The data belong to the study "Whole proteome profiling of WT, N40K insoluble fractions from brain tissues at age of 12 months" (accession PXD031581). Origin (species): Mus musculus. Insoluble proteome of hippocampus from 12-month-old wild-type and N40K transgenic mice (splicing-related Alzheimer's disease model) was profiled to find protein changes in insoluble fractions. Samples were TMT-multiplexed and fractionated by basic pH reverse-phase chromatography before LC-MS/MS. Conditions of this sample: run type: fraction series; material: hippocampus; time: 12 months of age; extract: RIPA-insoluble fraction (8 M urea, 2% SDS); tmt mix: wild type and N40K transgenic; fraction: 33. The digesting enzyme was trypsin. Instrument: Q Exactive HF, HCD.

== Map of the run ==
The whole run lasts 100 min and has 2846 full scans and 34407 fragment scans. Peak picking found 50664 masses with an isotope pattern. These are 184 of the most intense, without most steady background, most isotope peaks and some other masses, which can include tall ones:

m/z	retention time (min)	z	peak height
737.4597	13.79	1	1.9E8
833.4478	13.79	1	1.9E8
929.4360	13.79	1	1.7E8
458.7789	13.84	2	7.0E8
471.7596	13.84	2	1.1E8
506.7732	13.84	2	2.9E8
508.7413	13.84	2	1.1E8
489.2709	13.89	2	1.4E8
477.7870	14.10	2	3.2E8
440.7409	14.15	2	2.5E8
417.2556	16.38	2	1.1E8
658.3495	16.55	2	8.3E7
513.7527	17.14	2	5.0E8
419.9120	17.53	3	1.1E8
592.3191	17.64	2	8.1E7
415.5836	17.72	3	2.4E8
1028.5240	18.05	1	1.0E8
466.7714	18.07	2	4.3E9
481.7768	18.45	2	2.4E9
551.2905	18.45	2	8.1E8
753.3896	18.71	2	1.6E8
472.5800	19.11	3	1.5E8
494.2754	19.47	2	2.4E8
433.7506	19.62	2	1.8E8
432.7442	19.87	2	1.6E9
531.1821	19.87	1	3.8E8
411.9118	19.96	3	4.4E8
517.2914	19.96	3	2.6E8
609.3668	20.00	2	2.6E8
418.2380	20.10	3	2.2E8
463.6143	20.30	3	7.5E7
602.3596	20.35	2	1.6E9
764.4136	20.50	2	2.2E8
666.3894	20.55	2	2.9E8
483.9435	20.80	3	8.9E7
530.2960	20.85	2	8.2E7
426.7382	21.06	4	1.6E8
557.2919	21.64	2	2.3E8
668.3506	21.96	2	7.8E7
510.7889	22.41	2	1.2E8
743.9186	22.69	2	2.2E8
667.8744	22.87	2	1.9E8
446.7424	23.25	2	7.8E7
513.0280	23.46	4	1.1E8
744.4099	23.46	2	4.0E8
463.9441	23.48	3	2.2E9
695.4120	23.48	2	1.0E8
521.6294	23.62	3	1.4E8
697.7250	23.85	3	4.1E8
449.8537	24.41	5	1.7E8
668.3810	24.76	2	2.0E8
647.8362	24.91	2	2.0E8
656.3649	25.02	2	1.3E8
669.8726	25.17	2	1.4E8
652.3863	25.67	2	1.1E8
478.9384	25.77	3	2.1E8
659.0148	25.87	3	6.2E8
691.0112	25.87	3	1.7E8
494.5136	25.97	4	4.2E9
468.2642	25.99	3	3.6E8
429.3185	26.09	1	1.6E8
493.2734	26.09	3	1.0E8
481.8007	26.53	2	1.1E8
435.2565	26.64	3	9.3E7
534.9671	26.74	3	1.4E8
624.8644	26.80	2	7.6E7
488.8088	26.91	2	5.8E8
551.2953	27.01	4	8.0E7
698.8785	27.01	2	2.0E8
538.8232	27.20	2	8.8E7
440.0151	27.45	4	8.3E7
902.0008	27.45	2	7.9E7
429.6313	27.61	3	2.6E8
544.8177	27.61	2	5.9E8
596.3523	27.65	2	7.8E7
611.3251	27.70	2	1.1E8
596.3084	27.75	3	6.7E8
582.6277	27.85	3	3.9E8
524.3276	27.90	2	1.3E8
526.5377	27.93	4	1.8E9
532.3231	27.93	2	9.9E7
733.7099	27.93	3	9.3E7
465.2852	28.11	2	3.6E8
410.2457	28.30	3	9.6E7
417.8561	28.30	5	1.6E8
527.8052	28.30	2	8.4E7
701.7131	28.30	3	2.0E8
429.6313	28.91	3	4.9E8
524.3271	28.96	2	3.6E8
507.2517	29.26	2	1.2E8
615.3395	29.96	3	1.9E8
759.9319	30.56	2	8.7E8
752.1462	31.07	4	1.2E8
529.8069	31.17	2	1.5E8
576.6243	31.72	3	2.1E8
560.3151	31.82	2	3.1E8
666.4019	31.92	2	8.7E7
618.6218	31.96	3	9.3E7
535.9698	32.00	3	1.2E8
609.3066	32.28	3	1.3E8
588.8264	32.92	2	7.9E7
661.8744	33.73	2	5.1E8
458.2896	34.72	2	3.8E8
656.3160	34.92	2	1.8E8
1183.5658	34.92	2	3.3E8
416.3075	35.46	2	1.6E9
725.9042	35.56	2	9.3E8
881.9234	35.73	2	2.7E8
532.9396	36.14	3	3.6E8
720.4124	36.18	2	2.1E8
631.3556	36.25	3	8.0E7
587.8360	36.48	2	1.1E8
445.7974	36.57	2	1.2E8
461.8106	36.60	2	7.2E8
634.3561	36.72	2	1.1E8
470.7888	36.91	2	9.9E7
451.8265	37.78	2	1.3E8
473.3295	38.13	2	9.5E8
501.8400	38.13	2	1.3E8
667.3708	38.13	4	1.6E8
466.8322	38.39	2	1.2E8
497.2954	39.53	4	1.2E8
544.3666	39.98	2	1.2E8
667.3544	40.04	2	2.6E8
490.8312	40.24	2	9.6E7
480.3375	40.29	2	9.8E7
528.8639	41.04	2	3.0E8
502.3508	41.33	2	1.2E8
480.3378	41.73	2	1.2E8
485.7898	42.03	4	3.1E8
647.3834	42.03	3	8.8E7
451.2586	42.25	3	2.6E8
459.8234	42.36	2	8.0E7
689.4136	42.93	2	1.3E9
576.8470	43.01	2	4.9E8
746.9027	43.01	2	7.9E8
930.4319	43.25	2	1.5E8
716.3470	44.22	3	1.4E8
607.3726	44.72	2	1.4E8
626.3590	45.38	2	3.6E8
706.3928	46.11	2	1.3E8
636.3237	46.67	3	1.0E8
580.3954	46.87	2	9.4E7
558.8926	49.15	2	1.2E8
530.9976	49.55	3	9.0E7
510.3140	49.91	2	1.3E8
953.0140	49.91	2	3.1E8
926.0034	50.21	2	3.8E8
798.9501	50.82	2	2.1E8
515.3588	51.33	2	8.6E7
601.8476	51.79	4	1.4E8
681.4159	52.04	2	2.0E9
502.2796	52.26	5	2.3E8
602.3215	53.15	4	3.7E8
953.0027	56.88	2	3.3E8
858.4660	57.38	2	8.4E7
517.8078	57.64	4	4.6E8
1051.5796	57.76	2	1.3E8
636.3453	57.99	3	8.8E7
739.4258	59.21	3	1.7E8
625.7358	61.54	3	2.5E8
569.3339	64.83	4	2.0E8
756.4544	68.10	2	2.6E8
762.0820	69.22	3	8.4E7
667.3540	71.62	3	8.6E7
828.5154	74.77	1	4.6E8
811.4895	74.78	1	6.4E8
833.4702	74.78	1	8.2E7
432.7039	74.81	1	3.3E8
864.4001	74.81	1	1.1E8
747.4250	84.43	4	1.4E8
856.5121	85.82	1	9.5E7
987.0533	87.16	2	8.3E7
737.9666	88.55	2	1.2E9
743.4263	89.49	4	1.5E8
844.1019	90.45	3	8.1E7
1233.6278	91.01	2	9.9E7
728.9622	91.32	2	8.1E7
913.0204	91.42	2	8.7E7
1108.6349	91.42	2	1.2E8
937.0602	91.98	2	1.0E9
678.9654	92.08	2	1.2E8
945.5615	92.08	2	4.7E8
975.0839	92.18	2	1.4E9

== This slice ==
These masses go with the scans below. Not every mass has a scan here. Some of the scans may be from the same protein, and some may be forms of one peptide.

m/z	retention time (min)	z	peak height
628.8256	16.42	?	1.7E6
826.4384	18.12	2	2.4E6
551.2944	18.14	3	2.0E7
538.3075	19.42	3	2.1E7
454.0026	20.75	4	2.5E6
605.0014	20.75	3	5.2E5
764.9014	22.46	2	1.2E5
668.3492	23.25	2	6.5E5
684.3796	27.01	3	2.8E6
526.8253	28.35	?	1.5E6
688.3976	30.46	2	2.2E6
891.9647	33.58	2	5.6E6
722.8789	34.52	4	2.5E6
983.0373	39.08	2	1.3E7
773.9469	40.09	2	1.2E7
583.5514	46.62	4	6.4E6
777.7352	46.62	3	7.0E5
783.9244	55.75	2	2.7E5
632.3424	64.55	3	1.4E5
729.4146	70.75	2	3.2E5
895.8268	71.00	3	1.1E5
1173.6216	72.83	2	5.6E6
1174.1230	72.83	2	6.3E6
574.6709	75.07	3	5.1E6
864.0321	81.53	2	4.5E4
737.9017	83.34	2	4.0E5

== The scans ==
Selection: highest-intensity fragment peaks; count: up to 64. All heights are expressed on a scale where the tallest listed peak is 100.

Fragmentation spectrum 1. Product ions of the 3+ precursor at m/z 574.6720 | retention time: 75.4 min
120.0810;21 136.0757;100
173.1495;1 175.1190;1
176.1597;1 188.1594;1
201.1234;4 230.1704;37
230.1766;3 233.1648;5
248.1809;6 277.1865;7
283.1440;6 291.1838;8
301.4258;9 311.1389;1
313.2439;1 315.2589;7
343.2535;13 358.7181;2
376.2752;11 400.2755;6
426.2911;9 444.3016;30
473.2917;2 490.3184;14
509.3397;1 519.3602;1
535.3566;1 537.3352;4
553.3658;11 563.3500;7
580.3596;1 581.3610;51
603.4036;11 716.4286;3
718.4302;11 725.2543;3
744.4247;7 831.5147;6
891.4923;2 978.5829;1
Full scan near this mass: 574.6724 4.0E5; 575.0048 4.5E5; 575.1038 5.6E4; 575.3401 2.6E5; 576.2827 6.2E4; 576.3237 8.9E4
Annotated peaks: 376.2752 is y1 +K[+229.1629], 490.3184 is y2 +N, 603.4036 is y3 +L, 718.4302 is y4 +D, 831.5147 is y5 +I, 978.5829 is y6 +F, 343.2535 is b1 +[+229.1629]-I, 444.3016 is b2 +T, 581.3610 is b3 +H, 291.1838 is b3(2+), 744.4247 is b4 +Y, 891.4923 is b5 +F, 473.2917 is y2-NH3, 426.2911 is b2-H2O, 563.3500 is b3-H2O, 315.2589 is a1, 553.3658 is a3, 716.4286 is a4, 283.1440 is internal YF-CO, 311.1389 is internal YF, 120.0810 is imm(F), 136.0757 is imm(Y), 230.1704 is whole tag
Proposed sequence: [+229.1629]-ITHYFIDLNK[+229.1629], probability 0.99
From: Phytanoyl-CoA hydroxylase-interacting protein-like (Phyhipl, Q8BGT8)

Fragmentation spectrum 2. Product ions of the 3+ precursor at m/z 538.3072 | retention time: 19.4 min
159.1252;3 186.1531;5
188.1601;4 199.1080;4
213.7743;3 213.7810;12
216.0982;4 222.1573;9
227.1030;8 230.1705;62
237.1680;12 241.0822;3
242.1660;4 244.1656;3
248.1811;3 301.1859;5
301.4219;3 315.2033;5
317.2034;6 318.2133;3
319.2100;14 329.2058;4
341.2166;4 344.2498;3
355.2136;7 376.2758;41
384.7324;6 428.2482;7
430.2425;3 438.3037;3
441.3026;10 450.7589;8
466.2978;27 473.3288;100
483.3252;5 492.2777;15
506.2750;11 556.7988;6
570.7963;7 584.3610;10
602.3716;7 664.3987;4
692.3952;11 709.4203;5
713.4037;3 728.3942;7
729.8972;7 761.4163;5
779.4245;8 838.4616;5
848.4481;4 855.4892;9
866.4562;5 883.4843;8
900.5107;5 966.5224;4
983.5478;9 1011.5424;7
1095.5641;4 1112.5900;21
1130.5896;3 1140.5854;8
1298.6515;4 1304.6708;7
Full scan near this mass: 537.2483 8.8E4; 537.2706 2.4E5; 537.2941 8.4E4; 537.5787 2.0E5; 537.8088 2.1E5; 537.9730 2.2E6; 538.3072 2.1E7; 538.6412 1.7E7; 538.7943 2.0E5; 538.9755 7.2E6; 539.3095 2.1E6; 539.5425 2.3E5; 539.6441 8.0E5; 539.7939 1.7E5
Annotated peaks: 376.2758 is y1 +K[+229.1629], 473.3288 is y2 +P, 237.1680 is y2(2+), 602.3716 is y3 +E, 1130.5896 is y8, 483.3252 is b2 +[+229.1629]-PR, 242.1660 is b2(2+), 709.4203 is b4 +PE, 355.2136 is b4(2+), 883.4843 is b6 +SS, 1011.5424 is b7 +Q, 506.2750 is b7(2+), 1140.5854 is b8 +E, 570.7963 is b8(2+), 584.3610 is y3-H2O, 713.4037 is y4-NH3, 556.7988 is y8-H2O(2+), 466.2978 is b2-NH3, 692.3952 is b4-NH3, 779.4245 is b5-NH3, 866.4562 is b6-NH3, 855.4892 is a6, 983.5478 is a7, 1112.5900 is a8, 199.1080 is internal PE-CO, 216.0982 is internal SQ, 227.1030 is internal PE, 230.1705 is whole tag
Proposed sequence: [+229.1629]-PRPESSQEPK[+229.1629], probability 0.99
From: Protein bassoon (Bsn, O88737)

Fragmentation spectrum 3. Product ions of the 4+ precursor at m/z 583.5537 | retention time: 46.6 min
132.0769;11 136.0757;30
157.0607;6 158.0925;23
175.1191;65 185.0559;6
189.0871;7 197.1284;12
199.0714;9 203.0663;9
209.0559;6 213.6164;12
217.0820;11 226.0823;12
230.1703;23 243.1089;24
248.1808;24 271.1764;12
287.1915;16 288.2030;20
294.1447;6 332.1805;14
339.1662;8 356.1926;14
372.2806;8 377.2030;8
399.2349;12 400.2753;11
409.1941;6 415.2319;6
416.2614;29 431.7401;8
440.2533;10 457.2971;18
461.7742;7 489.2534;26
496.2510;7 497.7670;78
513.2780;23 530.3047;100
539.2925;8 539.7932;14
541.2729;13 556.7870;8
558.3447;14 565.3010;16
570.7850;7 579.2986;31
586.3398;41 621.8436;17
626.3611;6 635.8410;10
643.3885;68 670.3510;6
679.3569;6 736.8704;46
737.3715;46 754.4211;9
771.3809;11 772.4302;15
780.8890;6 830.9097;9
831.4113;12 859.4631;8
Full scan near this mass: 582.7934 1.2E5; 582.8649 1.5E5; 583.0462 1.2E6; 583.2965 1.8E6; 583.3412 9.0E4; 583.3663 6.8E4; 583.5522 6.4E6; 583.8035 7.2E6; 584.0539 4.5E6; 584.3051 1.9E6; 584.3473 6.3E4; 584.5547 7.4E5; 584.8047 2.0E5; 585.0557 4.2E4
Annotated peaks: 175.1191 is y1 +R, 288.2030 is y2 +L, 416.2614 is y3 +Q, 530.3047 is y4 +N, 643.3885 is y5 +L, 772.4302 is y6 +E, 859.4631 is y7 +S, 287.1915 is b1 +[+229.1629]-G, 400.2753 is b2 +L, 457.2971 is b3 +G, 586.3398 is b4 +E, 440.2533 is b6(2+) +HR, 497.7670 is b7(2+) +D, 332.1805 is b7(3+), 579.2986 is b8(2+) +Y, 635.8410 is b9(2+) +L, 679.3569 is b10(2+) +S, 736.8704 is b11(2+) +D, 158.0925 is y1-NH3, 271.1764 is y2-NH3, 399.2349 is y3-NH3, 513.2780 is y4-NH3, 626.3611 is y5-NH3, 754.4211 is y6-H2O, 431.7401 is b6-NH3(2+), 489.2534 is b7-NH3(2+), 570.7850 is b8-NH3(2+), 670.3510 is b10-H2O(2+), 771.3809 is b12-H2O(2+), 372.2806 is a2, 558.3447 is a4, 185.0559 is internal SD-H2O, 189.0871 is internal SE-CO, 199.0714 is internal SE-H2O, 203.0663 is internal SD, 217.0820 is internal SE, 243.1089 is internal NQ, 356.1926 is internal LNQ, 409.1941 is internal HRD, 136.0757 is imm(Y), 230.1703 is whole tag, 737.3715 is b11(2+) iso1
Proposed sequence: [+229.1629]-GLGEHRDYLSDSELNQLR, probability 0.99
From: Protein bassoon (Bsn, O88737)

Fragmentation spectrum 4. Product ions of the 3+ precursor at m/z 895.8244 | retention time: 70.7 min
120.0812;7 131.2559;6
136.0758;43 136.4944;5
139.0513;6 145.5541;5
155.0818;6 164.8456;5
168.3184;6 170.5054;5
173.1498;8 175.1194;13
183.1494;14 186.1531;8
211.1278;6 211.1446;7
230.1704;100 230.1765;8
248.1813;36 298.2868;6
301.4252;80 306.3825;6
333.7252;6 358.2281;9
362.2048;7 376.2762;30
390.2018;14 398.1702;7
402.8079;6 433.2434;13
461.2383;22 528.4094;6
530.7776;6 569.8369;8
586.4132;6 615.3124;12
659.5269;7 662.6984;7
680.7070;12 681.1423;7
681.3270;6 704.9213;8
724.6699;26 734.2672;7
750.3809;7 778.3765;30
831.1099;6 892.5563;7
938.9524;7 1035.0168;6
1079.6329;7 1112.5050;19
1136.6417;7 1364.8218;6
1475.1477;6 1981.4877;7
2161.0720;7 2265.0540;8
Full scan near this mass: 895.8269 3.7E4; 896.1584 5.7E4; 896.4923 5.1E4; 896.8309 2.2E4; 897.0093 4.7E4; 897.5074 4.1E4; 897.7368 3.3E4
Annotated peaks: nothing assigned
Proposed sequence: not identified

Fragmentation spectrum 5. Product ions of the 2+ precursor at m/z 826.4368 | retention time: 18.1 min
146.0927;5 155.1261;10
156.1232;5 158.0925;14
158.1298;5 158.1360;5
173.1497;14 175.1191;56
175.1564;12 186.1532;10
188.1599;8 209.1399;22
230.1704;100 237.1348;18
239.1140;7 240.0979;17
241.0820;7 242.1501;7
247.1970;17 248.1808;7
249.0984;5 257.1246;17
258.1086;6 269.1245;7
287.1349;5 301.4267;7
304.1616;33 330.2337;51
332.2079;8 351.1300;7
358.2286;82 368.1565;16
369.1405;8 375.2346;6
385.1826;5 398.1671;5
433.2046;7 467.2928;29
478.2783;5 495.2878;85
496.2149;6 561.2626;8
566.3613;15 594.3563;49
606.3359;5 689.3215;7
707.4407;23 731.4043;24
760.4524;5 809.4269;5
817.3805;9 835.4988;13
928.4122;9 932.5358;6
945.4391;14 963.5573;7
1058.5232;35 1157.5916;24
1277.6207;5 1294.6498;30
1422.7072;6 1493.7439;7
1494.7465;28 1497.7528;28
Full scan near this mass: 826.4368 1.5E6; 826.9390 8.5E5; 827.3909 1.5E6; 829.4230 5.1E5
Annotated peaks: 175.1191 is y1 +R, 304.1616 is y2 +E, 433.2046 is y3 +E, 561.2626 is y4 +Q, 689.3215 is y5 +Q, 817.3805 is y6 +Q, 945.4391 is y7 +Q, 1058.5232 is y8 +L, 1157.5916 is y9 +V, 1294.6498 is y10 +H, 358.2286 is b1 +[+229.1629]-Q, 495.2878 is b2 +H, 594.3563 is b3 +V, 707.4407 is b4 +L, 835.4988 is b5 +Q, 963.5573 is b6 +Q, 158.0925 is y1-NH3, 287.1349 is y2-NH3, 928.4122 is y7-NH3, 1277.6207 is y10-NH3, 330.2337 is a1, 467.2928 is a2, 566.3613 is a3, 209.1399 is internal HV-CO, 237.1348 is internal HV, 240.0979 is internal QE-H2O, 242.1501 is internal LQ, 257.1246 is internal QQ, 258.1086 is internal QE, 385.1826 is internal QQQ, 478.2783 is internal HVLQ, 230.1704 is whole tag
Proposed sequence: [+229.1629]-QHVLQQQQEER, probability 0.90
From: Protein bassoon (Bsn, O88737)

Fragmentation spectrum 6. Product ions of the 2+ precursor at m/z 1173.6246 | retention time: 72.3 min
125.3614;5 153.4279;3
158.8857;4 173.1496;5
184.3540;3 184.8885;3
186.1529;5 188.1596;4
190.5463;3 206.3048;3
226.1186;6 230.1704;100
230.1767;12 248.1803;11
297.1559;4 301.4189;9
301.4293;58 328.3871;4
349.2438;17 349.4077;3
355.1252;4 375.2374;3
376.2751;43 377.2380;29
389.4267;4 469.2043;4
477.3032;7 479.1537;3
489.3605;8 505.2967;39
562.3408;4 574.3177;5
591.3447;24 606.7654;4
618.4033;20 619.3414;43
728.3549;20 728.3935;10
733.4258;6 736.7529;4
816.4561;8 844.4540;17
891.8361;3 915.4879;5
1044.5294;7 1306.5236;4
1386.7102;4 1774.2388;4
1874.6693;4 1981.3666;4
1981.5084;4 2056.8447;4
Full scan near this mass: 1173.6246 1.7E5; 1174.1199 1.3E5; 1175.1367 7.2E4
Annotated peaks: 376.2751 is y1 +K[+229.1629], 489.3605 is y2 +I, 618.4033 is y3 +E, 733.4258 is y4 +D, 377.2380 is b1 +[+229.1629]-F, 505.2967 is b2 +Q, 619.3414 is b3 +N, 844.4540 is b5 +PQ, 915.4879 is b6 +A, 1044.5294 is b7 +E, 349.2438 is a1, 477.3032 is a2, 591.3447 is a3, 816.4561 is a5, 226.1186 is internal PQ, 297.1559 is internal PQA, 230.1704 is whole tag
Proposed sequence: [+229.1629]-FQNPQAEGVNAVEDEIK[+229.1629], probability 0.99
From: AP2-associated protein kinase 1 (Aak1, Q3UHJ0)

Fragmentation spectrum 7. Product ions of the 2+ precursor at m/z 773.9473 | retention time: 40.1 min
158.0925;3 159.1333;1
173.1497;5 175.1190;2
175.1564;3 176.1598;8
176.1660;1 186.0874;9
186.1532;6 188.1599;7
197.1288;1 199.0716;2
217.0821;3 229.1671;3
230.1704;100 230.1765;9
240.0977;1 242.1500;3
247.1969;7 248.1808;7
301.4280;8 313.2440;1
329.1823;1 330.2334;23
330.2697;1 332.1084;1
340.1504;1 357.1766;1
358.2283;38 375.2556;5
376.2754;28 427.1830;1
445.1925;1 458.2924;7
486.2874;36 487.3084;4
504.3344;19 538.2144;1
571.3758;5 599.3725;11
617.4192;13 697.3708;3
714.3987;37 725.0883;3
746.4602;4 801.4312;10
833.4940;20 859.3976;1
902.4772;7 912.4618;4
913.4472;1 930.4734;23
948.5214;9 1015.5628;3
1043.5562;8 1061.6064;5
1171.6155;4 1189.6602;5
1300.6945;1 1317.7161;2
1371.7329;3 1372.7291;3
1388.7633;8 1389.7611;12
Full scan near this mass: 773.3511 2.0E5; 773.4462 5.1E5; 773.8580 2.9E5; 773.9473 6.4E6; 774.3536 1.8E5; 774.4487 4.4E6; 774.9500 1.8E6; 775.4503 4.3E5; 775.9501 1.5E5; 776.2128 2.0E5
Annotated peaks: 376.2754 is y1 +K[+229.1629], 504.3344 is y2 +Q, 617.4192 is y3 +L, 746.4602 is y4 +E, 833.4940 is y5 +S, 948.5214 is y6 +D, 1061.6064 is y7 +L, 1189.6602 is y8 +Q, 358.2283 is b1 +[+229.1629]-Q, 486.2874 is b2 +Q, 599.3725 is b3 +L, 714.3987 is b4 +D, 801.4312 is b5 +S, 930.4734 is b6 +E, 1043.5562 is b7 +L, 1171.6155 is b8 +Q, 487.3084 is y2-NH3, 697.3708 is b4-NH3, 912.4618 is b6-H2O, 913.4472 is b6-NH3, 330.2334 is a1, 458.2924 is a2, 571.3758 is a3, 902.4772 is a6, 1015.5628 is a7, 199.0716 is internal SE-H2O, 217.0821 is internal SE, 242.1500 is internal QL, 332.1084 is internal DSE, 357.1766 is internal QLD, 445.1925 is internal LDSE, 230.1704 is whole tag
Proposed sequence: [+229.1629]-QQLDSELQK[+229.1629], probability 0.99
From: Voltage-dependent R-type calcium channel subunit alpha-1E (Cacna1e, Q61290)

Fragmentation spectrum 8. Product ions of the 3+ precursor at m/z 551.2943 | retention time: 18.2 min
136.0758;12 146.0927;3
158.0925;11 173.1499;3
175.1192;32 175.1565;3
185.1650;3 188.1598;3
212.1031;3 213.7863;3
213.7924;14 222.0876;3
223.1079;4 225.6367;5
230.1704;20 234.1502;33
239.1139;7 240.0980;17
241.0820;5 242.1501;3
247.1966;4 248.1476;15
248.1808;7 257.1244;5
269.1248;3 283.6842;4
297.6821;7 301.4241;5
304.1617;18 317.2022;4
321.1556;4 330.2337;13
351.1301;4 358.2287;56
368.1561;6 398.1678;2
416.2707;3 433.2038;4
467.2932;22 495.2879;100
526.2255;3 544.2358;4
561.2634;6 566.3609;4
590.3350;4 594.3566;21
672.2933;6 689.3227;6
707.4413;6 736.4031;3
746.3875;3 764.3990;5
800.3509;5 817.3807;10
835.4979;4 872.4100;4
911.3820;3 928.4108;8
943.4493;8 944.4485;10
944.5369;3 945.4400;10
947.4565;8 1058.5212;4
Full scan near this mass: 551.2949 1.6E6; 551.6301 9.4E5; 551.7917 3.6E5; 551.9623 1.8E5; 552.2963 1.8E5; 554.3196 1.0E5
The same neutral mass as scan 5, in a different charge state and at about the same time. Recurring here: that scan's y1, y2, y3, y4, y5, y6, y7 and y8.
Annotated peaks: 175.1192 is y1 +R, 304.1617 is y2 +E, 433.2038 is y3 +E, 561.2634 is y4 +Q, 689.3227 is y5 +Q, 817.3807 is y6 +Q, 945.4400 is y7 +Q, 1058.5212 is y8 +L, 358.2287 is b1 +[+229.1629]-Q, 495.2879 is b2 +H, 248.1476 is b2(2+), 594.3566 is b3 +V, 297.6821 is b3(2+), 707.4413 is b4 +L, 835.4979 is b5 +Q, 158.0925 is y1-NH3, 544.2358 is y4-NH3, 672.2933 is y5-NH3, 800.3509 is y6-NH3, 928.4108 is y7-NH3, 330.2337 is a1, 467.2932 is a2, 566.3609 is a3, 242.1501 is internal LQ, 257.1244 is internal QQ, 230.1704 is whole tag
Proposed sequence: [+229.1629]-QHVLQQQQEER, probability 0.99
From: Protein bassoon (Bsn, O88737)

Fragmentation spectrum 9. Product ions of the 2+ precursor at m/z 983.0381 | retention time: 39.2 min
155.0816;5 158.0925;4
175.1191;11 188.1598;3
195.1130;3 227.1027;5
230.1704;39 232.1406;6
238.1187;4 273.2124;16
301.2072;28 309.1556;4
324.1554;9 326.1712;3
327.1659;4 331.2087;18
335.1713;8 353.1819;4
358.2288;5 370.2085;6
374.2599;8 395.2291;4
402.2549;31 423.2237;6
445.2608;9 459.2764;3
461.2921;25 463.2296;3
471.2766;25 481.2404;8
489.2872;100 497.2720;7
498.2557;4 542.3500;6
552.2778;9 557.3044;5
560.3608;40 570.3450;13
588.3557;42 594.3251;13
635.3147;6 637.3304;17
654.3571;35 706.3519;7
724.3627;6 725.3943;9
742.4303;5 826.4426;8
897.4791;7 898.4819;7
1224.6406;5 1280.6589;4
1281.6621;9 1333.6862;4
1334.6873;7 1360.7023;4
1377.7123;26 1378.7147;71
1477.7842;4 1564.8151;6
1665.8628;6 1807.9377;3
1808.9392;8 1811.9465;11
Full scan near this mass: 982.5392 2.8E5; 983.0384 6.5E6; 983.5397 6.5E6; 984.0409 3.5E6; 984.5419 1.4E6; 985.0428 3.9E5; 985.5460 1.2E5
Annotated peaks: 175.1191 is y1 +R, 232.1406 is y2 +G, 331.2087 is y3 +V, 557.3044 is y5 +PE, 654.3571 is y6 +P, 725.3943 is y7 +A, 826.4426 is y8 +T, 897.4791 is y9 +A, 1280.6589 is y13, 1377.7123 is y14 +P, 301.2072 is b1 +[+229.1629]-A, 402.2549 is b2 +T, 489.2872 is b3 +S, 588.3557 is b4 +V, 742.4303 is b6 +PG, 158.0925 is y1-NH3, 637.3304 is y6-NH3, 471.2766 is b3-H2O, 570.3450 is b4-H2O, 273.2124 is a1, 374.2599 is a2, 461.2921 is a3, 560.3608 is a4, 155.0816 is internal PG, 195.1130 is internal PP, 227.1027 is internal PE, 309.1556 is internal PTQ-H2O, 324.1554 is internal PPE, 326.1712 is internal PEV, 327.1659 is internal PTQ, 353.1819 is internal PGPT, 423.2237 is internal PPEV, 481.2404 is internal PGPTQ, 552.2778 is internal PGPTQA, 230.1704 is whole tag, 898.4819 is y9 iso1
Proposed sequence: [+229.1629]-ATSVPGPTQATAPPEVGR, probability 0.99
From: Protein bassoon (Bsn, O88737)

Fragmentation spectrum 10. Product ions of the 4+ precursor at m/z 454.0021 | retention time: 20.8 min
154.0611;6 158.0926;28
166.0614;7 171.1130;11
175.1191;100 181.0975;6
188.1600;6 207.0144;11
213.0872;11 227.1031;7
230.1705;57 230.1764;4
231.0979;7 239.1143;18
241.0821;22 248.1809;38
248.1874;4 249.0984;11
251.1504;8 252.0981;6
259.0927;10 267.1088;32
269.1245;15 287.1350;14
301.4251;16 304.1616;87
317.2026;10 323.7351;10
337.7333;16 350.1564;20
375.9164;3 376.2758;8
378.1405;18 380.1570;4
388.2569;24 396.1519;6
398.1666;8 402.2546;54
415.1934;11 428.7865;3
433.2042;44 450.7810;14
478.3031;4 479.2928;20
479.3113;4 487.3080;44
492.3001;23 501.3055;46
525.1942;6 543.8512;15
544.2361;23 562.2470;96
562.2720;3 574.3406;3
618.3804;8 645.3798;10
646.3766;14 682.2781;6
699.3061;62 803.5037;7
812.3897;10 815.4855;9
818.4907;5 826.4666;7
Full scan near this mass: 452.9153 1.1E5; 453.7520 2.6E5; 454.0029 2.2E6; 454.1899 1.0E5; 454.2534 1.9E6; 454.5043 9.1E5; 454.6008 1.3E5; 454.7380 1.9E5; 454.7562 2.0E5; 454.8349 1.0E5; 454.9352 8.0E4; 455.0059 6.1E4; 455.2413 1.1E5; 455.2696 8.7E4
Annotated peaks: 175.1191 is y1 +R, 304.1616 is y2 +E, 433.2042 is y3 +E, 562.2470 is y4 +E, 699.3061 is y5 +H, 350.1564 is y5(2+), 812.3897 is y6 +I, 317.2026 is b1 +[+229.1629]-S, 337.7333 is b2(2+) +K[+229.1629], 803.5037 is b3 +E, 402.2546 is b3(2+), 450.7810 is b4(2+) +P, 501.3055 is b5(2+) +T, 158.0926 is y1-NH3, 287.1350 is y2-NH3, 415.1934 is y3-H2O, 544.2361 is y4-H2O, 682.2781 is y5-NH3, 492.3001 is b5-H2O(2+), 227.1031 is internal EP, 231.0979 is internal EE-CO, 239.1143 is internal HE-CO, 241.0821 is internal EE-H2O, 249.0984 is internal HE-H2O, 251.1504 is internal IH, 259.0927 is internal EE, 267.1088 is internal HE, 378.1405 is internal HEE-H2O, 396.1519 is internal HEE, 487.3080 is internal K[+229.1629]E, 525.1942 is internal HEEE, 230.1705 is whole tag
Proposed sequence: [+229.1629]-SK[+229.1629]EPTIHEEER, probability 0.99
From: Voltage-dependent R-type calcium channel subunit alpha-1E (Cacna1e, Q61290)

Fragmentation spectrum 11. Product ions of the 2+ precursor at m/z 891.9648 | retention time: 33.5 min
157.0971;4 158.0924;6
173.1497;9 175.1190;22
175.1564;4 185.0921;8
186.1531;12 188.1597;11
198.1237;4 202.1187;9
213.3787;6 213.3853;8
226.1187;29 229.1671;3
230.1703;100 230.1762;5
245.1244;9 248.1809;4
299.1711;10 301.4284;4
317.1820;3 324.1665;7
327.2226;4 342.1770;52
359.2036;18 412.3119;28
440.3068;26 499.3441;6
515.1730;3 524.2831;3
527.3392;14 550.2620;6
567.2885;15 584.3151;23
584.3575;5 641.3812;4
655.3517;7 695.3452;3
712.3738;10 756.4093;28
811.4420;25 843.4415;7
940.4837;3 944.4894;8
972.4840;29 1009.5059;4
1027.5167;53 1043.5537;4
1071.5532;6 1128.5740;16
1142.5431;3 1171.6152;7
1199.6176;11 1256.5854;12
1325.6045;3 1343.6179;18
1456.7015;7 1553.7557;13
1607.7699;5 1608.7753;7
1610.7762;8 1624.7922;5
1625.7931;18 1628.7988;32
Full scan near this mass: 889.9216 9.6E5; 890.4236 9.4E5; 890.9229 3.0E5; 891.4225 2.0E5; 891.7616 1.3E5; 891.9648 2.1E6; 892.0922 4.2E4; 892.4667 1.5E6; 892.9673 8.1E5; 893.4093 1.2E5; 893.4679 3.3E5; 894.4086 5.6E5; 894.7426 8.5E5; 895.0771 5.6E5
Annotated peaks: 175.1190 is y1 +R, 359.2036 is y3 +PS, 584.3151 is y5 +PQ, 655.3517 is y6 +A, 712.3738 is y7 +G, 811.4420 is y8 +V, 940.4837 is y9 +E, 1027.5167 is y10 +S, 1142.5431 is y11 +D, 1256.5854 is y13 +GG, 1343.6179 is y14 +S, 1456.7015 is y15 +L, 327.2226 is b1 +[+229.1629]-P, 440.3068 is b2 +L, 527.3392 is b3 +S, 584.3575 is b4 +G, 641.3812 is b5 +G, 756.4093 is b6 +D, 843.4415 is b7 +S, 972.4840 is b8 +E, 1071.5532 is b9 +V, 1128.5740 is b10 +G, 1199.6176 is b11 +A, 158.0924 is y1-NH3, 245.1244 is y2-NH3, 342.1770 is y3-NH3, 567.2885 is y5-NH3, 695.3452 is y7-NH3, 1009.5059 is y10-H2O, 1325.6045 is y14-H2O, 412.3119 is a2, 499.3441 is a3, 944.4894 is a8, 1043.5537 is a9, 1171.6152 is a11, 157.0971 is internal VG, 185.0921 is internal PS, 198.1237 is internal PQ-CO, 226.1187 is internal PQ, 230.1703 is whole tag
Proposed sequence: [+229.1629]-PLSGGDSEVGAPQPSR, probability 0.99
From: Protein bassoon (Bsn, O88737)

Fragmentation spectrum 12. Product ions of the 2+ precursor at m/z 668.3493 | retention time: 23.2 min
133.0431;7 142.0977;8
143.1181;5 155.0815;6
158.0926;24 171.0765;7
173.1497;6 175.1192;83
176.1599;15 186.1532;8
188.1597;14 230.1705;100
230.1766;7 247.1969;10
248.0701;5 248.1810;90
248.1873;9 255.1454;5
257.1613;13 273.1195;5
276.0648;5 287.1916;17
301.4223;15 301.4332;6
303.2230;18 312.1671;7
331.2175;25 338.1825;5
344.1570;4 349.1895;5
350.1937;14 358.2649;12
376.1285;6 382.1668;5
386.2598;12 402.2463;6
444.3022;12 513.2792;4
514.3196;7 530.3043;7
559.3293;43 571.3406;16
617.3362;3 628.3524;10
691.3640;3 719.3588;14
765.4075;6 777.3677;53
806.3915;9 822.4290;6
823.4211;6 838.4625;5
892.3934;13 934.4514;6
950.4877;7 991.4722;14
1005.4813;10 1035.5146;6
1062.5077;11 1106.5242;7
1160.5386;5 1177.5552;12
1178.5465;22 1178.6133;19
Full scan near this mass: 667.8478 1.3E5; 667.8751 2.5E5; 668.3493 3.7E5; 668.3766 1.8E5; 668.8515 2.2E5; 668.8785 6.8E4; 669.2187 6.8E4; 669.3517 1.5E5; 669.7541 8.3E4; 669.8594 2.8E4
Annotated peaks: 175.1192 is y1 +R, 402.2463 is y4 +GAV, 530.3043 is y5 +Q, 617.3362 is y6 +S, 777.3677 is y7 +C[+57.0215], 892.3934 is y8 +D, 1005.4813 is y9 +L, 331.2175 is b1 +[+229.1629]-T, 444.3022 is b2 +L, 559.3293 is b3 +D, 719.3588 is b4 +C[+57.0215], 806.3915 is b5 +S, 934.4514 is b6 +Q, 991.4722 is b7 +G, 1062.5077 is b8 +A, 158.0926 is y1-NH3, 257.1613 is y2-NH3, 513.2792 is y5-NH3, 303.2230 is a1, 691.3640 is a4, 273.1195 is internal SQG, 344.1570 is internal SQGA, 376.1285 is internal C[+57.0215]SQ, 133.0431 is imm(C(cam)), 230.1705 is whole tag
Proposed sequence: [+229.1629]-TLDC[+57.0215]SQGAVR, probability 0.99
From: WD repeat domain-containing protein 83 (Wdr83, Q9DAJ4)

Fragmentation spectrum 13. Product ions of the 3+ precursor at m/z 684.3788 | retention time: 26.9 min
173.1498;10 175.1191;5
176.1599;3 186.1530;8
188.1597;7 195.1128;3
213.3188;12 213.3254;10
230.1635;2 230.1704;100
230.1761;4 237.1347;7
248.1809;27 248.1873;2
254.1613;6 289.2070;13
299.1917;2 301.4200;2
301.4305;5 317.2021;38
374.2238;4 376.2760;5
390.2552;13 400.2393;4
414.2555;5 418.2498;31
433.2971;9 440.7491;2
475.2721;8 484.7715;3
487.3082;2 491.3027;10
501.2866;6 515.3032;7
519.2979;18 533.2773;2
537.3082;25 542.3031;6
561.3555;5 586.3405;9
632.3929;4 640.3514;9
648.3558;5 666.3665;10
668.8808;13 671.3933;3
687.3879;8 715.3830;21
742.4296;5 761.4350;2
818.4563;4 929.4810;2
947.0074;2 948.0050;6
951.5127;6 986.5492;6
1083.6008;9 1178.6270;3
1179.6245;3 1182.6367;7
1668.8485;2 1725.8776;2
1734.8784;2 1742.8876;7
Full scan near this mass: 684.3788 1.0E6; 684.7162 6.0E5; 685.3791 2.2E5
Annotated peaks: 376.2760 is y1 +K[+229.1629], 433.2971 is y2 +G, 561.3555 is y3 +Q, 632.3929 is y4 +A, 761.4350 is y5 +E, 818.4563 is y6 +G, 986.5492 is y8 +PA, 1083.6008 is y9 +P, 542.3031 is y9(2+), 668.8808 is y11(2+) +PR, 414.2555 is b2 +[+229.1629]-PS, 515.3032 is b3 +T, 586.3405 is b4 +A, 715.3830 is b5 +E, 484.7715 is b7(2+) +PR, 951.5127 is b7-NH3, 487.3082 is a3, 687.3879 is a5, 230.1704 is whole tag
Proposed sequence: [+229.1629]-PSTAEPRPPAGEAQGK[+229.1629], probability 0.98
From: Protein bassoon (Bsn, O88737)

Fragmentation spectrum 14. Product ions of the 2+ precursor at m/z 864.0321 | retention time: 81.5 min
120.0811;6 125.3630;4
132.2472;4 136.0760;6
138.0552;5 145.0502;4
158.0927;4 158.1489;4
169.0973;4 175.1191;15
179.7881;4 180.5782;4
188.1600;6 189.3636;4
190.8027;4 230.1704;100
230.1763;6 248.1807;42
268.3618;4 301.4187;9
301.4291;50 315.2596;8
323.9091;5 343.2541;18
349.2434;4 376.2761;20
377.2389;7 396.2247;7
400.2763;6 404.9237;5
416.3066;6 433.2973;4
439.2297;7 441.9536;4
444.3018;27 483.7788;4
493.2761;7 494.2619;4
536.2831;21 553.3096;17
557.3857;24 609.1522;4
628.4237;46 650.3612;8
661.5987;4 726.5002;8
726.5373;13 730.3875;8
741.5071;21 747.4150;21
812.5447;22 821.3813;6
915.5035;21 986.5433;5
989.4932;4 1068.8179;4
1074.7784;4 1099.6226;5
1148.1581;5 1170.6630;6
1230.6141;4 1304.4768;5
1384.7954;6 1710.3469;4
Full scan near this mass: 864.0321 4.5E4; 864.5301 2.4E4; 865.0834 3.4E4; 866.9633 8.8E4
Annotated peaks: 175.1191 is y1 +R, 553.3096 is y5, 650.3612 is y6 +P, 747.4150 is y7 +P, 915.5035 is y9 +PA, 986.5433 is y10 +A, 1099.6226 is y11 +L, 1170.6630 is y12 +A, 1384.7954 is y14 +TL, 343.2541 is b1 +[+229.1629]-L, 444.3018 is b2 +T, 557.3857 is b3 +L, 628.4237 is b4 +A, 741.5071 is b5 +L, 812.5447 is b6 +A, 158.0927 is y1-NH3, 439.2297 is y4-NH3, 536.2831 is y5-NH3, 730.3875 is y7-NH3, 315.2596 is a1, 416.3066 is a2, 169.0973 is internal AP, 230.1704 is whole tag
Proposed sequence: [+229.1629]-LTLALAPAPPPPPSR, probability 0.90
From: Proline rich 36 (Prr36, E9PV26)

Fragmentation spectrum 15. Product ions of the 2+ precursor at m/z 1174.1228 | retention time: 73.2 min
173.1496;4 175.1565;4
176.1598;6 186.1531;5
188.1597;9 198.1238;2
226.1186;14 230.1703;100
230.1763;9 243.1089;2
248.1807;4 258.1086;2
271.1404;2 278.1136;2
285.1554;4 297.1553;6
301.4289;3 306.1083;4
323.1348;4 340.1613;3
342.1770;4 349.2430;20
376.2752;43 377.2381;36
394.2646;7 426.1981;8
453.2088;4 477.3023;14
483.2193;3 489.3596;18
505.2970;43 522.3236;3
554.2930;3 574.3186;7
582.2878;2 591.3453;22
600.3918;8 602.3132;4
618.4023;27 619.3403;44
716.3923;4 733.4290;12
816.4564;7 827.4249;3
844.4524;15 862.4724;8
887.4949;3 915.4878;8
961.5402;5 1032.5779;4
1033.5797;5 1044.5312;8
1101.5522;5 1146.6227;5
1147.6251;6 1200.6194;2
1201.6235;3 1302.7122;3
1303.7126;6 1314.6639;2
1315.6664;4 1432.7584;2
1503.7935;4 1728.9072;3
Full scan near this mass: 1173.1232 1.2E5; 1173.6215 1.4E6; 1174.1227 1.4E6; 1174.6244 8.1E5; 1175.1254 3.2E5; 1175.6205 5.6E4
Annotated peaks: 376.2752 is y1 +K[+229.1629], 489.3596 is y2 +I, 618.4023 is y3 +E, 733.4290 is y4 +D, 862.4724 is y5 +E, 961.5402 is y6 +V, 1032.5779 is y7 +A, 1146.6227 is y8 +N, 1302.7122 is y10 +GV, 377.2381 is b1 +[+229.1629]-F, 505.2970 is b2 +Q, 619.3403 is b3 +N, 716.3923 is b4 +P, 844.4524 is b5 +Q, 915.4878 is b6 +A, 1044.5312 is b7 +E, 1101.5522 is b8 +G, 1200.6194 is b9 +V, 1314.6639 is b10 +N, 600.3918 is y3-H2O, 602.3132 is b3-NH3, 827.4249 is b5-NH3, 349.2430 is a1, 477.3023 is a2, 591.3453 is a3, 816.4564 is a5, 887.4949 is a6, 198.1238 is internal PQ-CO, 226.1186 is internal PQ, 243.1089 is internal QN, 258.1086 is internal AEG, 271.1404 is internal GVN, 285.1554 is internal VNA, 297.1553 is internal PQA, 340.1613 is internal QNP, 342.1770 is internal GVNA, 426.1981 is internal PQAE, 483.2193 is internal PQAEG, 582.2878 is internal PQAEGV, 230.1703 is whole tag, 1033.5797 is y7 iso1, 1147.6251 is y8 iso1, 1201.6235 is b9 iso1, 1303.7126 is y10 iso1, 1315.6664 is b10 iso1
Proposed sequence: [+229.1629]-FQNPQAEGVNAVEDEIK[+229.1629] isolated at M+1, probability 0.90
From: AP2-associated protein kinase 1 (Aak1, Q3UHJ0)

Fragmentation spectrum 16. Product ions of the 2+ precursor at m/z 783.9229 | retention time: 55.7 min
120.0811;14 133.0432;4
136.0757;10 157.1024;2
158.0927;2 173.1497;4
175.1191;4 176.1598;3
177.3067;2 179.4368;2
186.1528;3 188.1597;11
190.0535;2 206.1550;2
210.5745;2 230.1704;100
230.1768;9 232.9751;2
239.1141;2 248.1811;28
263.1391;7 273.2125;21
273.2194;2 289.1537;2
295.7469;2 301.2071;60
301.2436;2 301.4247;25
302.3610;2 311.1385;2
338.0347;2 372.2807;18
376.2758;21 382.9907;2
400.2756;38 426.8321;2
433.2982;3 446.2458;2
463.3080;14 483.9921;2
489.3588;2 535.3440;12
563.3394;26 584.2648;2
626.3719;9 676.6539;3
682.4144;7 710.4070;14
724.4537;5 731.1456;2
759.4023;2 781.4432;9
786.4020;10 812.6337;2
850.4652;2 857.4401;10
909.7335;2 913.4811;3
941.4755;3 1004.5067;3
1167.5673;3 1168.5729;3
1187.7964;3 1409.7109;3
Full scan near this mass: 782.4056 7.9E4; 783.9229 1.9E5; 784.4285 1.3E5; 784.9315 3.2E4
Annotated peaks: 376.2758 is y1 +K[+229.1629], 463.3080 is y2 +S, 626.3719 is y3 +Y, 786.4020 is y4 +C[+57.0215], 857.4401 is y5 +A, 1004.5067 is y6 +F, 1167.5673 is y7 +Y, 301.2071 is b1 +[+229.1629]-A, 400.2756 is b2 +V, 563.3394 is b3 +Y, 710.4070 is b4 +F, 781.4432 is b5 +A, 941.4755 is b6 +C[+57.0215], 273.2125 is a1, 372.2807 is a2, 535.3440 is a3, 682.4144 is a4, 913.4811 is a6, 263.1391 is internal VY, 311.1385 is internal YF, 120.0811 is imm(F), 133.0432 is imm(C(cam)), 136.0757 is imm(Y), 230.1704 is whole tag, 1168.5729 is y7 iso1
Proposed sequence: [+229.1629]-AVYFAC[+57.0215]YSK[+229.1629], probability 0.99
From: Solute carrier family 25 member 33 (Slc25a33, Q3TZX3)

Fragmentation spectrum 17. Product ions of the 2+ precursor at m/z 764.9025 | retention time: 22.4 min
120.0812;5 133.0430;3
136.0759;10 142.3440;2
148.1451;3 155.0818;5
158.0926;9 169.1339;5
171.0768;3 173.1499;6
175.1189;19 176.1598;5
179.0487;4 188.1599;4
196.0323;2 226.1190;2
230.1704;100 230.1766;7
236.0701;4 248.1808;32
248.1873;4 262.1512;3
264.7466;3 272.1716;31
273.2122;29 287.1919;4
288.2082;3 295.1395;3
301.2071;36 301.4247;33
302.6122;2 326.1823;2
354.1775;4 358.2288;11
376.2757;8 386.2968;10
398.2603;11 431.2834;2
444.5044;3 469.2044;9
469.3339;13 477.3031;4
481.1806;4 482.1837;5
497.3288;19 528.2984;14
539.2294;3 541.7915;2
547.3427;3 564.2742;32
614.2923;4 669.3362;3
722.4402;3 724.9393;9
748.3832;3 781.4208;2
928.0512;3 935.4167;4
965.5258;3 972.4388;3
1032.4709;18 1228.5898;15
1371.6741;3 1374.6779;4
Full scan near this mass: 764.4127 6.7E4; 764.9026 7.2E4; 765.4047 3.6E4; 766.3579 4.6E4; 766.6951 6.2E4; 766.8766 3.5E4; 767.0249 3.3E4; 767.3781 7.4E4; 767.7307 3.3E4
Annotated peaks: 175.1189 is y1 +R, 262.1512 is y2 +S, 564.2742 is y5 +SSQ, 935.4167 is y9, 1032.4709 is y10 +P, 1228.5898 is y12 +PV, 301.2071 is b1 +[+229.1629]-A, 398.2603 is b2 +P, 497.3288 is b3 +V, 722.4402 is b6 +PGA, 965.5258 is b8 +QN[+0.9840], 158.0926 is y1-NH3, 273.2122 is a1, 469.3339 is a3, 226.1190 is internal PGA, 354.1775 is internal PGAQ, 469.2044 is internal PGAQN[+0.9840], 230.1704 is whole tag
Proposed sequence: [+229.1629]-APVPGAQN[+0.9840]SSQSR, probability 0.85 / [+229.1629]-APVPGAQ[+0.9840]NSSQSR, probability 0.10
From: Stomatin-like protein 2, mitochondrial (Stoml2, Q99JB2)

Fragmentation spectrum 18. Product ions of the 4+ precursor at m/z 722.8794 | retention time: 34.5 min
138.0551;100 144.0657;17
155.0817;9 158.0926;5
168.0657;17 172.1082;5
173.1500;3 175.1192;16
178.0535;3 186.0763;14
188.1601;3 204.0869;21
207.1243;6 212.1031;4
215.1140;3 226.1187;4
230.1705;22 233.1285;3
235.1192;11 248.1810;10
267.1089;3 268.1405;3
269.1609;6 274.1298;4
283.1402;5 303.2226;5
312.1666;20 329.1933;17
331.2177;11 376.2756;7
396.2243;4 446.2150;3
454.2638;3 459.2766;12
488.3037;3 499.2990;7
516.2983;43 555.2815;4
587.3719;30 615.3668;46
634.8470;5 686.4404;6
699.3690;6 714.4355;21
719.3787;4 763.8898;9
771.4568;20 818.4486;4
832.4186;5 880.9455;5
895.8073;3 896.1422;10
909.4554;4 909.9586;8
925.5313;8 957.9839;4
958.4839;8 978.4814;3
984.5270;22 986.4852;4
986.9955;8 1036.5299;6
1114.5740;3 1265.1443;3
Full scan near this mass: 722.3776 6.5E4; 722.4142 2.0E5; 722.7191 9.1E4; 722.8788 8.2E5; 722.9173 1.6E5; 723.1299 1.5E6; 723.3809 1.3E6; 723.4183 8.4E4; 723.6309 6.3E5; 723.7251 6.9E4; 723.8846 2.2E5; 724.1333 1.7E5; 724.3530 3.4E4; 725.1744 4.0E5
Annotated peaks: 175.1192 is y1 +R, 329.1933 is y3 +PG, 499.2990 is y5 +GL, 984.5270 is y9, 634.8470 is y11(2+) +QR, 699.3690 is y12(2+) +E, 763.8898 is y13(2+) +E, 832.4186 is y14(2+) +H, 555.2815 is y14(3+), 880.9455 is y15(2+) +P, 909.4554 is y16(2+) +G, 957.9839 is y17(2+) +P, 986.4852 is y18(2+) +G, 331.2177 is b1 +[+229.1629]-T, 459.2766 is b2 +Q, 516.2983 is b3 +G, 615.3668 is b4 +V, 714.4355 is b5 +V, 771.4568 is b6 +G, 925.5313 is b8 +PG, 158.0926 is y1-NH3, 215.1140 is y2-NH3, 312.1666 is y3-NH3, 303.2226 is a1, 488.3037 is a3, 587.3719 is a4, 686.4404 is a5, 138.0551 is HexNAc fragment oxonium, 144.0657 is HexNAc fragment oxonium, 168.0657 is HexNAc-2H2O oxonium, 186.0763 is HexNAc-H2O oxonium, 204.0869 is HexNAc oxonium, 895.8073 is Y0(3+), 155.0817 is internal GP, 207.1243 is internal PH-CO, 212.1031 is internal GPG, 226.1187 is internal PQ, 235.1192 is internal PH, 267.1089 is internal HE, 283.1402 is internal PQG, 396.2243 is internal PQGL, 230.1705 is whole tag, 909.9586 is y16(2+) iso1, 958.4839 is y17(2+) iso1, 986.9955 is y18(2+) iso1
Proposed sequence: [+229.1629]-T[+203.0794]QGVVGPGPHEEQRPYPQGLPGR, probability 0.90
From: Protein bassoon (Bsn, O88737)

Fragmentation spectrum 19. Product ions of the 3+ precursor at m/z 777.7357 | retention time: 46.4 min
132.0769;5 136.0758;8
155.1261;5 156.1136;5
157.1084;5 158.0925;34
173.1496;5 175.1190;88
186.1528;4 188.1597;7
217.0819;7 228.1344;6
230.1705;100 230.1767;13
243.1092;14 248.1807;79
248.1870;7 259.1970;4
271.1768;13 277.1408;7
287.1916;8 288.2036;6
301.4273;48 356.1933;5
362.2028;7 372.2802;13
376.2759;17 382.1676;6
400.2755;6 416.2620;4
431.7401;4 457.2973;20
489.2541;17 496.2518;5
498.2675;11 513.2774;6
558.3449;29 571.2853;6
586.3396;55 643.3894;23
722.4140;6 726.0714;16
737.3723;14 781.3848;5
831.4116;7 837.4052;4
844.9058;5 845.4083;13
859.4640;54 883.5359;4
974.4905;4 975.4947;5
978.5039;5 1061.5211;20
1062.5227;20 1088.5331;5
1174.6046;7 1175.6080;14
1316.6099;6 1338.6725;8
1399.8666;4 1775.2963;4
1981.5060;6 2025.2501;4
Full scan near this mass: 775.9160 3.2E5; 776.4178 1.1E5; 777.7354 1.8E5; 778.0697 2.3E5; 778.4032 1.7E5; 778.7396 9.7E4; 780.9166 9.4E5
Same neutral mass as scan 3, at another charge and at about the same time. The peaks in common include scan 3's b2, b3, b4, y1, y2, y3, y5 and y7.
Annotated peaks: 175.1190 is y1 +R, 288.2036 is y2 +L, 416.2620 is y3 +Q, 643.3894 is y5 +LN, 859.4640 is y7 +SE, 974.4905 is y8 +D, 1061.5211 is y9 +S, 1174.6046 is y10 +L, 287.1916 is b1 +[+229.1629]-G, 400.2755 is b2 +L, 457.2973 is b3 +G, 586.3396 is b4 +E, 362.2028 is b5(2+) +H, 844.9058 is b13(2+), 157.1084 is y1-H2O, 158.0925 is y1-NH3, 271.1768 is y2-NH3, 513.2774 is y4-NH3, 431.7401 is b6-NH3(2+), 489.2541 is b7-NH3(2+), 259.1970 is a1, 372.2802 is a2, 558.3449 is a4, 217.0819 is internal SE, 228.1344 is internal LN, 243.1092 is internal NQ, 356.1933 is internal LNQ, 136.0758 is imm(Y), 230.1705 is whole tag, 975.4947 is y8 iso1, 1062.5227 is y9 iso1
Proposed sequence: [+229.1629]-GLGEHRDYLSDSELNQLR, probability 0.99
From: Protein bassoon (Bsn, O88737)

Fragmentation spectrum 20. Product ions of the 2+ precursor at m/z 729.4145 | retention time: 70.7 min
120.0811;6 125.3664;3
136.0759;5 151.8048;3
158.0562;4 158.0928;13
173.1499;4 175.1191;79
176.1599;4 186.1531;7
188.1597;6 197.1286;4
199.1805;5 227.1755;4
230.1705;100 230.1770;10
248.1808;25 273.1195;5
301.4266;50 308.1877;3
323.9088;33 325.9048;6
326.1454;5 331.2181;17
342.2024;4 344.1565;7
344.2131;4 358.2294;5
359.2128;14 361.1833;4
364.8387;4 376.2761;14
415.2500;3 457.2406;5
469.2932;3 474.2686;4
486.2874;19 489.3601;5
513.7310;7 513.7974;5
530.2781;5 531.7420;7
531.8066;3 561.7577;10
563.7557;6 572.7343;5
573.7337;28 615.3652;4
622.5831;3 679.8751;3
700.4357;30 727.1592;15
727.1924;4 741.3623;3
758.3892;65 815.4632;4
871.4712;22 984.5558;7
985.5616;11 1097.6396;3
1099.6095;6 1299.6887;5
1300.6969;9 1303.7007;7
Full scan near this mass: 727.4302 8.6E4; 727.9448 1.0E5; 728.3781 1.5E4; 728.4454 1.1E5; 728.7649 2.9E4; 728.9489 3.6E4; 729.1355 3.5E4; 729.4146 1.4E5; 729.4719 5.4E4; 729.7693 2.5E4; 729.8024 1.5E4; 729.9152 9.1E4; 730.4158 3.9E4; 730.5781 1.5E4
Annotated peaks: 175.1191 is y1 +R, 361.1833 is y3 +AD, 474.2686 is y4 +L, 700.4357 is y6 +II, 815.4632 is y7 +D, 985.5616 is y9 +GI, 1099.6095 is y10 +N, 359.2128 is b1 +[+229.1629]-E, 530.2781 is b3 +NG, 758.3892 is b5 +ID, 871.4712 is b6 +I, 984.5558 is b7 +I, 1097.6396 is b8 +L, 158.0928 is y1-NH3, 273.1195 is y2-NH3, 344.1565 is y3-NH3, 457.2406 is y4-NH3, 741.3623 is b5-NH3, 331.2181 is a1, 342.2024 is internal IDI, 230.1705 is whole tag
Proposed sequence: [+229.1629]-ENGIDIILADR, probability 0.99
From: Unconventional myosin-X (Myo10, F8VQB6)

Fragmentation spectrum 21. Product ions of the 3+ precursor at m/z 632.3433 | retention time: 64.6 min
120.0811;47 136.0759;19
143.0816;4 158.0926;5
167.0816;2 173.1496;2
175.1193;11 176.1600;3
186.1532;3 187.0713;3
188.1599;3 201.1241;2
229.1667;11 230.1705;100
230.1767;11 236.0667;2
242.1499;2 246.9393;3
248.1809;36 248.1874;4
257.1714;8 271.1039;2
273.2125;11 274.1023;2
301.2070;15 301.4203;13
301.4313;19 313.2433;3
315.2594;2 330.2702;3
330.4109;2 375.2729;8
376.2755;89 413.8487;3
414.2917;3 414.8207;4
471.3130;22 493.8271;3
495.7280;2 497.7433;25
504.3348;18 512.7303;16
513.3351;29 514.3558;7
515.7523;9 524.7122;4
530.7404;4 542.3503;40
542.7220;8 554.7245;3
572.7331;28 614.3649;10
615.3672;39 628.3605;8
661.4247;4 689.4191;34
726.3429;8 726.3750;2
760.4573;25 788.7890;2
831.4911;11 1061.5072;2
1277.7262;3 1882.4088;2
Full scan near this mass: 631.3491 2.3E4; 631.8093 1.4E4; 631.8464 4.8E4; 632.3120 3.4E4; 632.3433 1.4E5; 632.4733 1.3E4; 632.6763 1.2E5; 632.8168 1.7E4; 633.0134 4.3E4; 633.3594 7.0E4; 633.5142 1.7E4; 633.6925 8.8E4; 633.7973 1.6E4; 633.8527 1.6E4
Annotated peaks: nothing assigned
Proposed sequence: no peptide assigned

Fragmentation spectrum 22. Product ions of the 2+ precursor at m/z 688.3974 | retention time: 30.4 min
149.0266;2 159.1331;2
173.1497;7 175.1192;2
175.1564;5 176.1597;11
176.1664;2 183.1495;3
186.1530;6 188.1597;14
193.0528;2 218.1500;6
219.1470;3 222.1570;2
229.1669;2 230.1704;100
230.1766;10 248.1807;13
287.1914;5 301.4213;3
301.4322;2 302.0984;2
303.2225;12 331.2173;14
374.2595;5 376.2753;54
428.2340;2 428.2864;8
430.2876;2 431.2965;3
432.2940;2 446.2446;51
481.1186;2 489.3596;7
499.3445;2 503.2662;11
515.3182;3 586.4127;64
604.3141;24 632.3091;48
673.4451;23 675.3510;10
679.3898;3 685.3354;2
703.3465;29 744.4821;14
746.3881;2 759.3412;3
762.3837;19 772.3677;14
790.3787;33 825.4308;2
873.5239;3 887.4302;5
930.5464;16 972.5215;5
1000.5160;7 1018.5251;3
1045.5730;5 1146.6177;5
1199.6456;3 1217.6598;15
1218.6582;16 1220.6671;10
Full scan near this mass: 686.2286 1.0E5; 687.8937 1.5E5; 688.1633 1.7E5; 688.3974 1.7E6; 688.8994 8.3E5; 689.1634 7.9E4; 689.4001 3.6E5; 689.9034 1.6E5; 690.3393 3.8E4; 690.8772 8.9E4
Annotated peaks: 376.2753 is y1 +K[+229.1629], 489.3596 is y2 +L, 586.4127 is y3 +P, 673.4451 is y4 +S, 744.4821 is y5 +A, 873.5239 is y6 +E, 930.5464 is y7 +G, 1045.5730 is y8 +D, 331.2173 is b1 +[+229.1629]-T, 446.2446 is b2 +D, 503.2662 is b3 +G, 632.3091 is b4 +E, 703.3465 is b5 +A, 790.3787 is b6 +S, 887.4302 is b7 +P, 1000.5160 is b8 +L, 428.2340 is b2-H2O, 685.3354 is b5-H2O, 772.3677 is b6-H2O, 303.2225 is a1, 604.3141 is a4, 675.3510 is a5, 762.3837 is a6, 972.5215 is a8, 679.3898 is prec-H2O(2+), 302.0984 is internal DGE, 230.1704 is whole tag
Proposed sequence: [+229.1629]-TDGEASPLK[+229.1629], probability 0.99
From: Voltage-dependent R-type calcium channel subunit alpha-1E (Cacna1e, Q61290)

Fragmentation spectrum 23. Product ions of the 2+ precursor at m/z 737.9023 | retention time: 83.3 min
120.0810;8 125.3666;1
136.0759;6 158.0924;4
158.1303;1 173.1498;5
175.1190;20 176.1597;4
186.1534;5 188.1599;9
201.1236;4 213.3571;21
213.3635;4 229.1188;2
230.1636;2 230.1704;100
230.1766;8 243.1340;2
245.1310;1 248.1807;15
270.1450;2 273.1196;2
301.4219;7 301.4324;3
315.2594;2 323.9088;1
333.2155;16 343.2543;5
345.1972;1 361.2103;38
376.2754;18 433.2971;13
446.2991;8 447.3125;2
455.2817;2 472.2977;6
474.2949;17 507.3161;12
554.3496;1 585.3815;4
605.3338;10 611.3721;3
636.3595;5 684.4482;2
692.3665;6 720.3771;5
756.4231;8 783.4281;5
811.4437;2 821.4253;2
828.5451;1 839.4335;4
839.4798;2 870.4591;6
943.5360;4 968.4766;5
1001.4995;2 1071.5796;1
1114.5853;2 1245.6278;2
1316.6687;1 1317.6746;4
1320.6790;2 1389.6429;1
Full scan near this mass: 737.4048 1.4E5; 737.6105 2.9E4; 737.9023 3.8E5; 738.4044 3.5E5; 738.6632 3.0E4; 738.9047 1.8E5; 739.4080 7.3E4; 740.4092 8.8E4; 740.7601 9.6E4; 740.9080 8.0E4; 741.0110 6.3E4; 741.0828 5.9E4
Annotated peaks: 376.2754 is y1 +K[+229.1629], 507.3161 is y2 +M, 636.3595 is y3 +E, 783.4281 is y4 +F, 870.4591 is y5 +S, 1001.4995 is y6 +M, 1114.5853 is y7 +I, 361.2103 is b1 +[+229.1629]-M, 474.2949 is b2 +I, 605.3338 is b3 +M, 692.3665 is b4 +S, 839.4335 is b5 +F, 968.4766 is b6 +E, 821.4253 is b5-H2O, 333.2155 is a1, 446.2991 is a2, 811.4437 is a5, 120.0810 is imm(F), 230.1704 is whole tag
Proposed sequence: [+229.1629]-MIMSFEMK[+229.1629], probability 0.99
From: U2 snRNP-associated SURP motif-containing protein (U2surp, Q6NV83)

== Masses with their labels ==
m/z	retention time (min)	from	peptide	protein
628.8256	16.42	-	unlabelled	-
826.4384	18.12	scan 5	[+229.1629]-QHVLQQQQEER	Bsn
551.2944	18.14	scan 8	[+229.1629]-QHVLQQQQEER	Bsn
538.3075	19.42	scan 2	[+229.1629]-PRPESSQEPK[+229.1629]	Bsn
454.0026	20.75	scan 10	[+229.1629]-SK[+229.1629]EPTIHEEER	Cacna1e
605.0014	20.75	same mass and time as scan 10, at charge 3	[+229.1629]-SK[+229.1629]EPTIHEEER	Cacna1e
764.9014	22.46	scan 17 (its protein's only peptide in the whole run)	[+229.1629]-APVPGAQN[+0.9840]SSQSR (site uncertain)	Stoml2 (rests on one peptide)
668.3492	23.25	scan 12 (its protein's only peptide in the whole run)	[+229.1629]-TLDC[+57.0215]SQGAVR	Wdr83 (rests on one peptide)
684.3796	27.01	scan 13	[+229.1629]-PSTAEPRPPAGEAQGK[+229.1629]	Bsn
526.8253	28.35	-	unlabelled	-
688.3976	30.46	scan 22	[+229.1629]-TDGEASPLK[+229.1629]	Cacna1e
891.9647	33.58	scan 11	[+229.1629]-PLSGGDSEVGAPQPSR	Bsn
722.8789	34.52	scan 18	[+229.1629]-T[+203.0794]QGVVGPGPHEEQRPYPQGLPGR	Bsn
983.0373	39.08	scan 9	[+229.1629]-ATSVPGPTQATAPPEVGR	Bsn
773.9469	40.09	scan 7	[+229.1629]-QQLDSELQK[+229.1629]	Cacna1e
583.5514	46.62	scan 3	[+229.1629]-GLGEHRDYLSDSELNQLR	Bsn
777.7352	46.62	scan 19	[+229.1629]-GLGEHRDYLSDSELNQLR	Bsn
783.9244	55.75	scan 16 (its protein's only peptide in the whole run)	[+229.1629]-AVYFAC[+57.0215]YSK[+229.1629]	Slc25a33 (rests on one peptide)
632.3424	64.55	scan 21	unlabelled	-
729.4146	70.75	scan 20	[+229.1629]-ENGIDIILADR	Myo10
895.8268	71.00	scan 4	unlabelled	-
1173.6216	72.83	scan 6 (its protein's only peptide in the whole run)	[+229.1629]-FQNPQAEGVNAVEDEIK[+229.1629]	Aak1 (rests on one peptide)
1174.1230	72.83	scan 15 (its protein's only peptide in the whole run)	[+229.1629]-FQNPQAEGVNAVEDEIK[+229.1629] isolated at M+1	Aak1 (rests on one peptide)
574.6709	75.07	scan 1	[+229.1629]-ITHYFIDLNK[+229.1629]	Phyhipl
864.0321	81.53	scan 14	[+229.1629]-LTLALAPAPPPPPSR	Prr36
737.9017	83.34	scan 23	[+229.1629]-MIMSFEMK[+229.1629]	U2surp

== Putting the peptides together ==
- Scans 2, 3, 5, 8, 9, 11, 13, 18 and 19: 7 peptides of Protein bassoon (Bsn, O88737). These scans cover residues 282-299, 310-325, 895-904, 1458-1473, 1962-1984, 2432-2442 and 3013-3030 of its 3942 residues.
- Scans 7, 10 and 22: 3 peptides of Voltage-dependent R-type calcium channel subunit alpha-1E (Cacna1e, Q61290). These scans cover residues 969-979, 1094-1102 and 1832-1840 of its 2272 residues.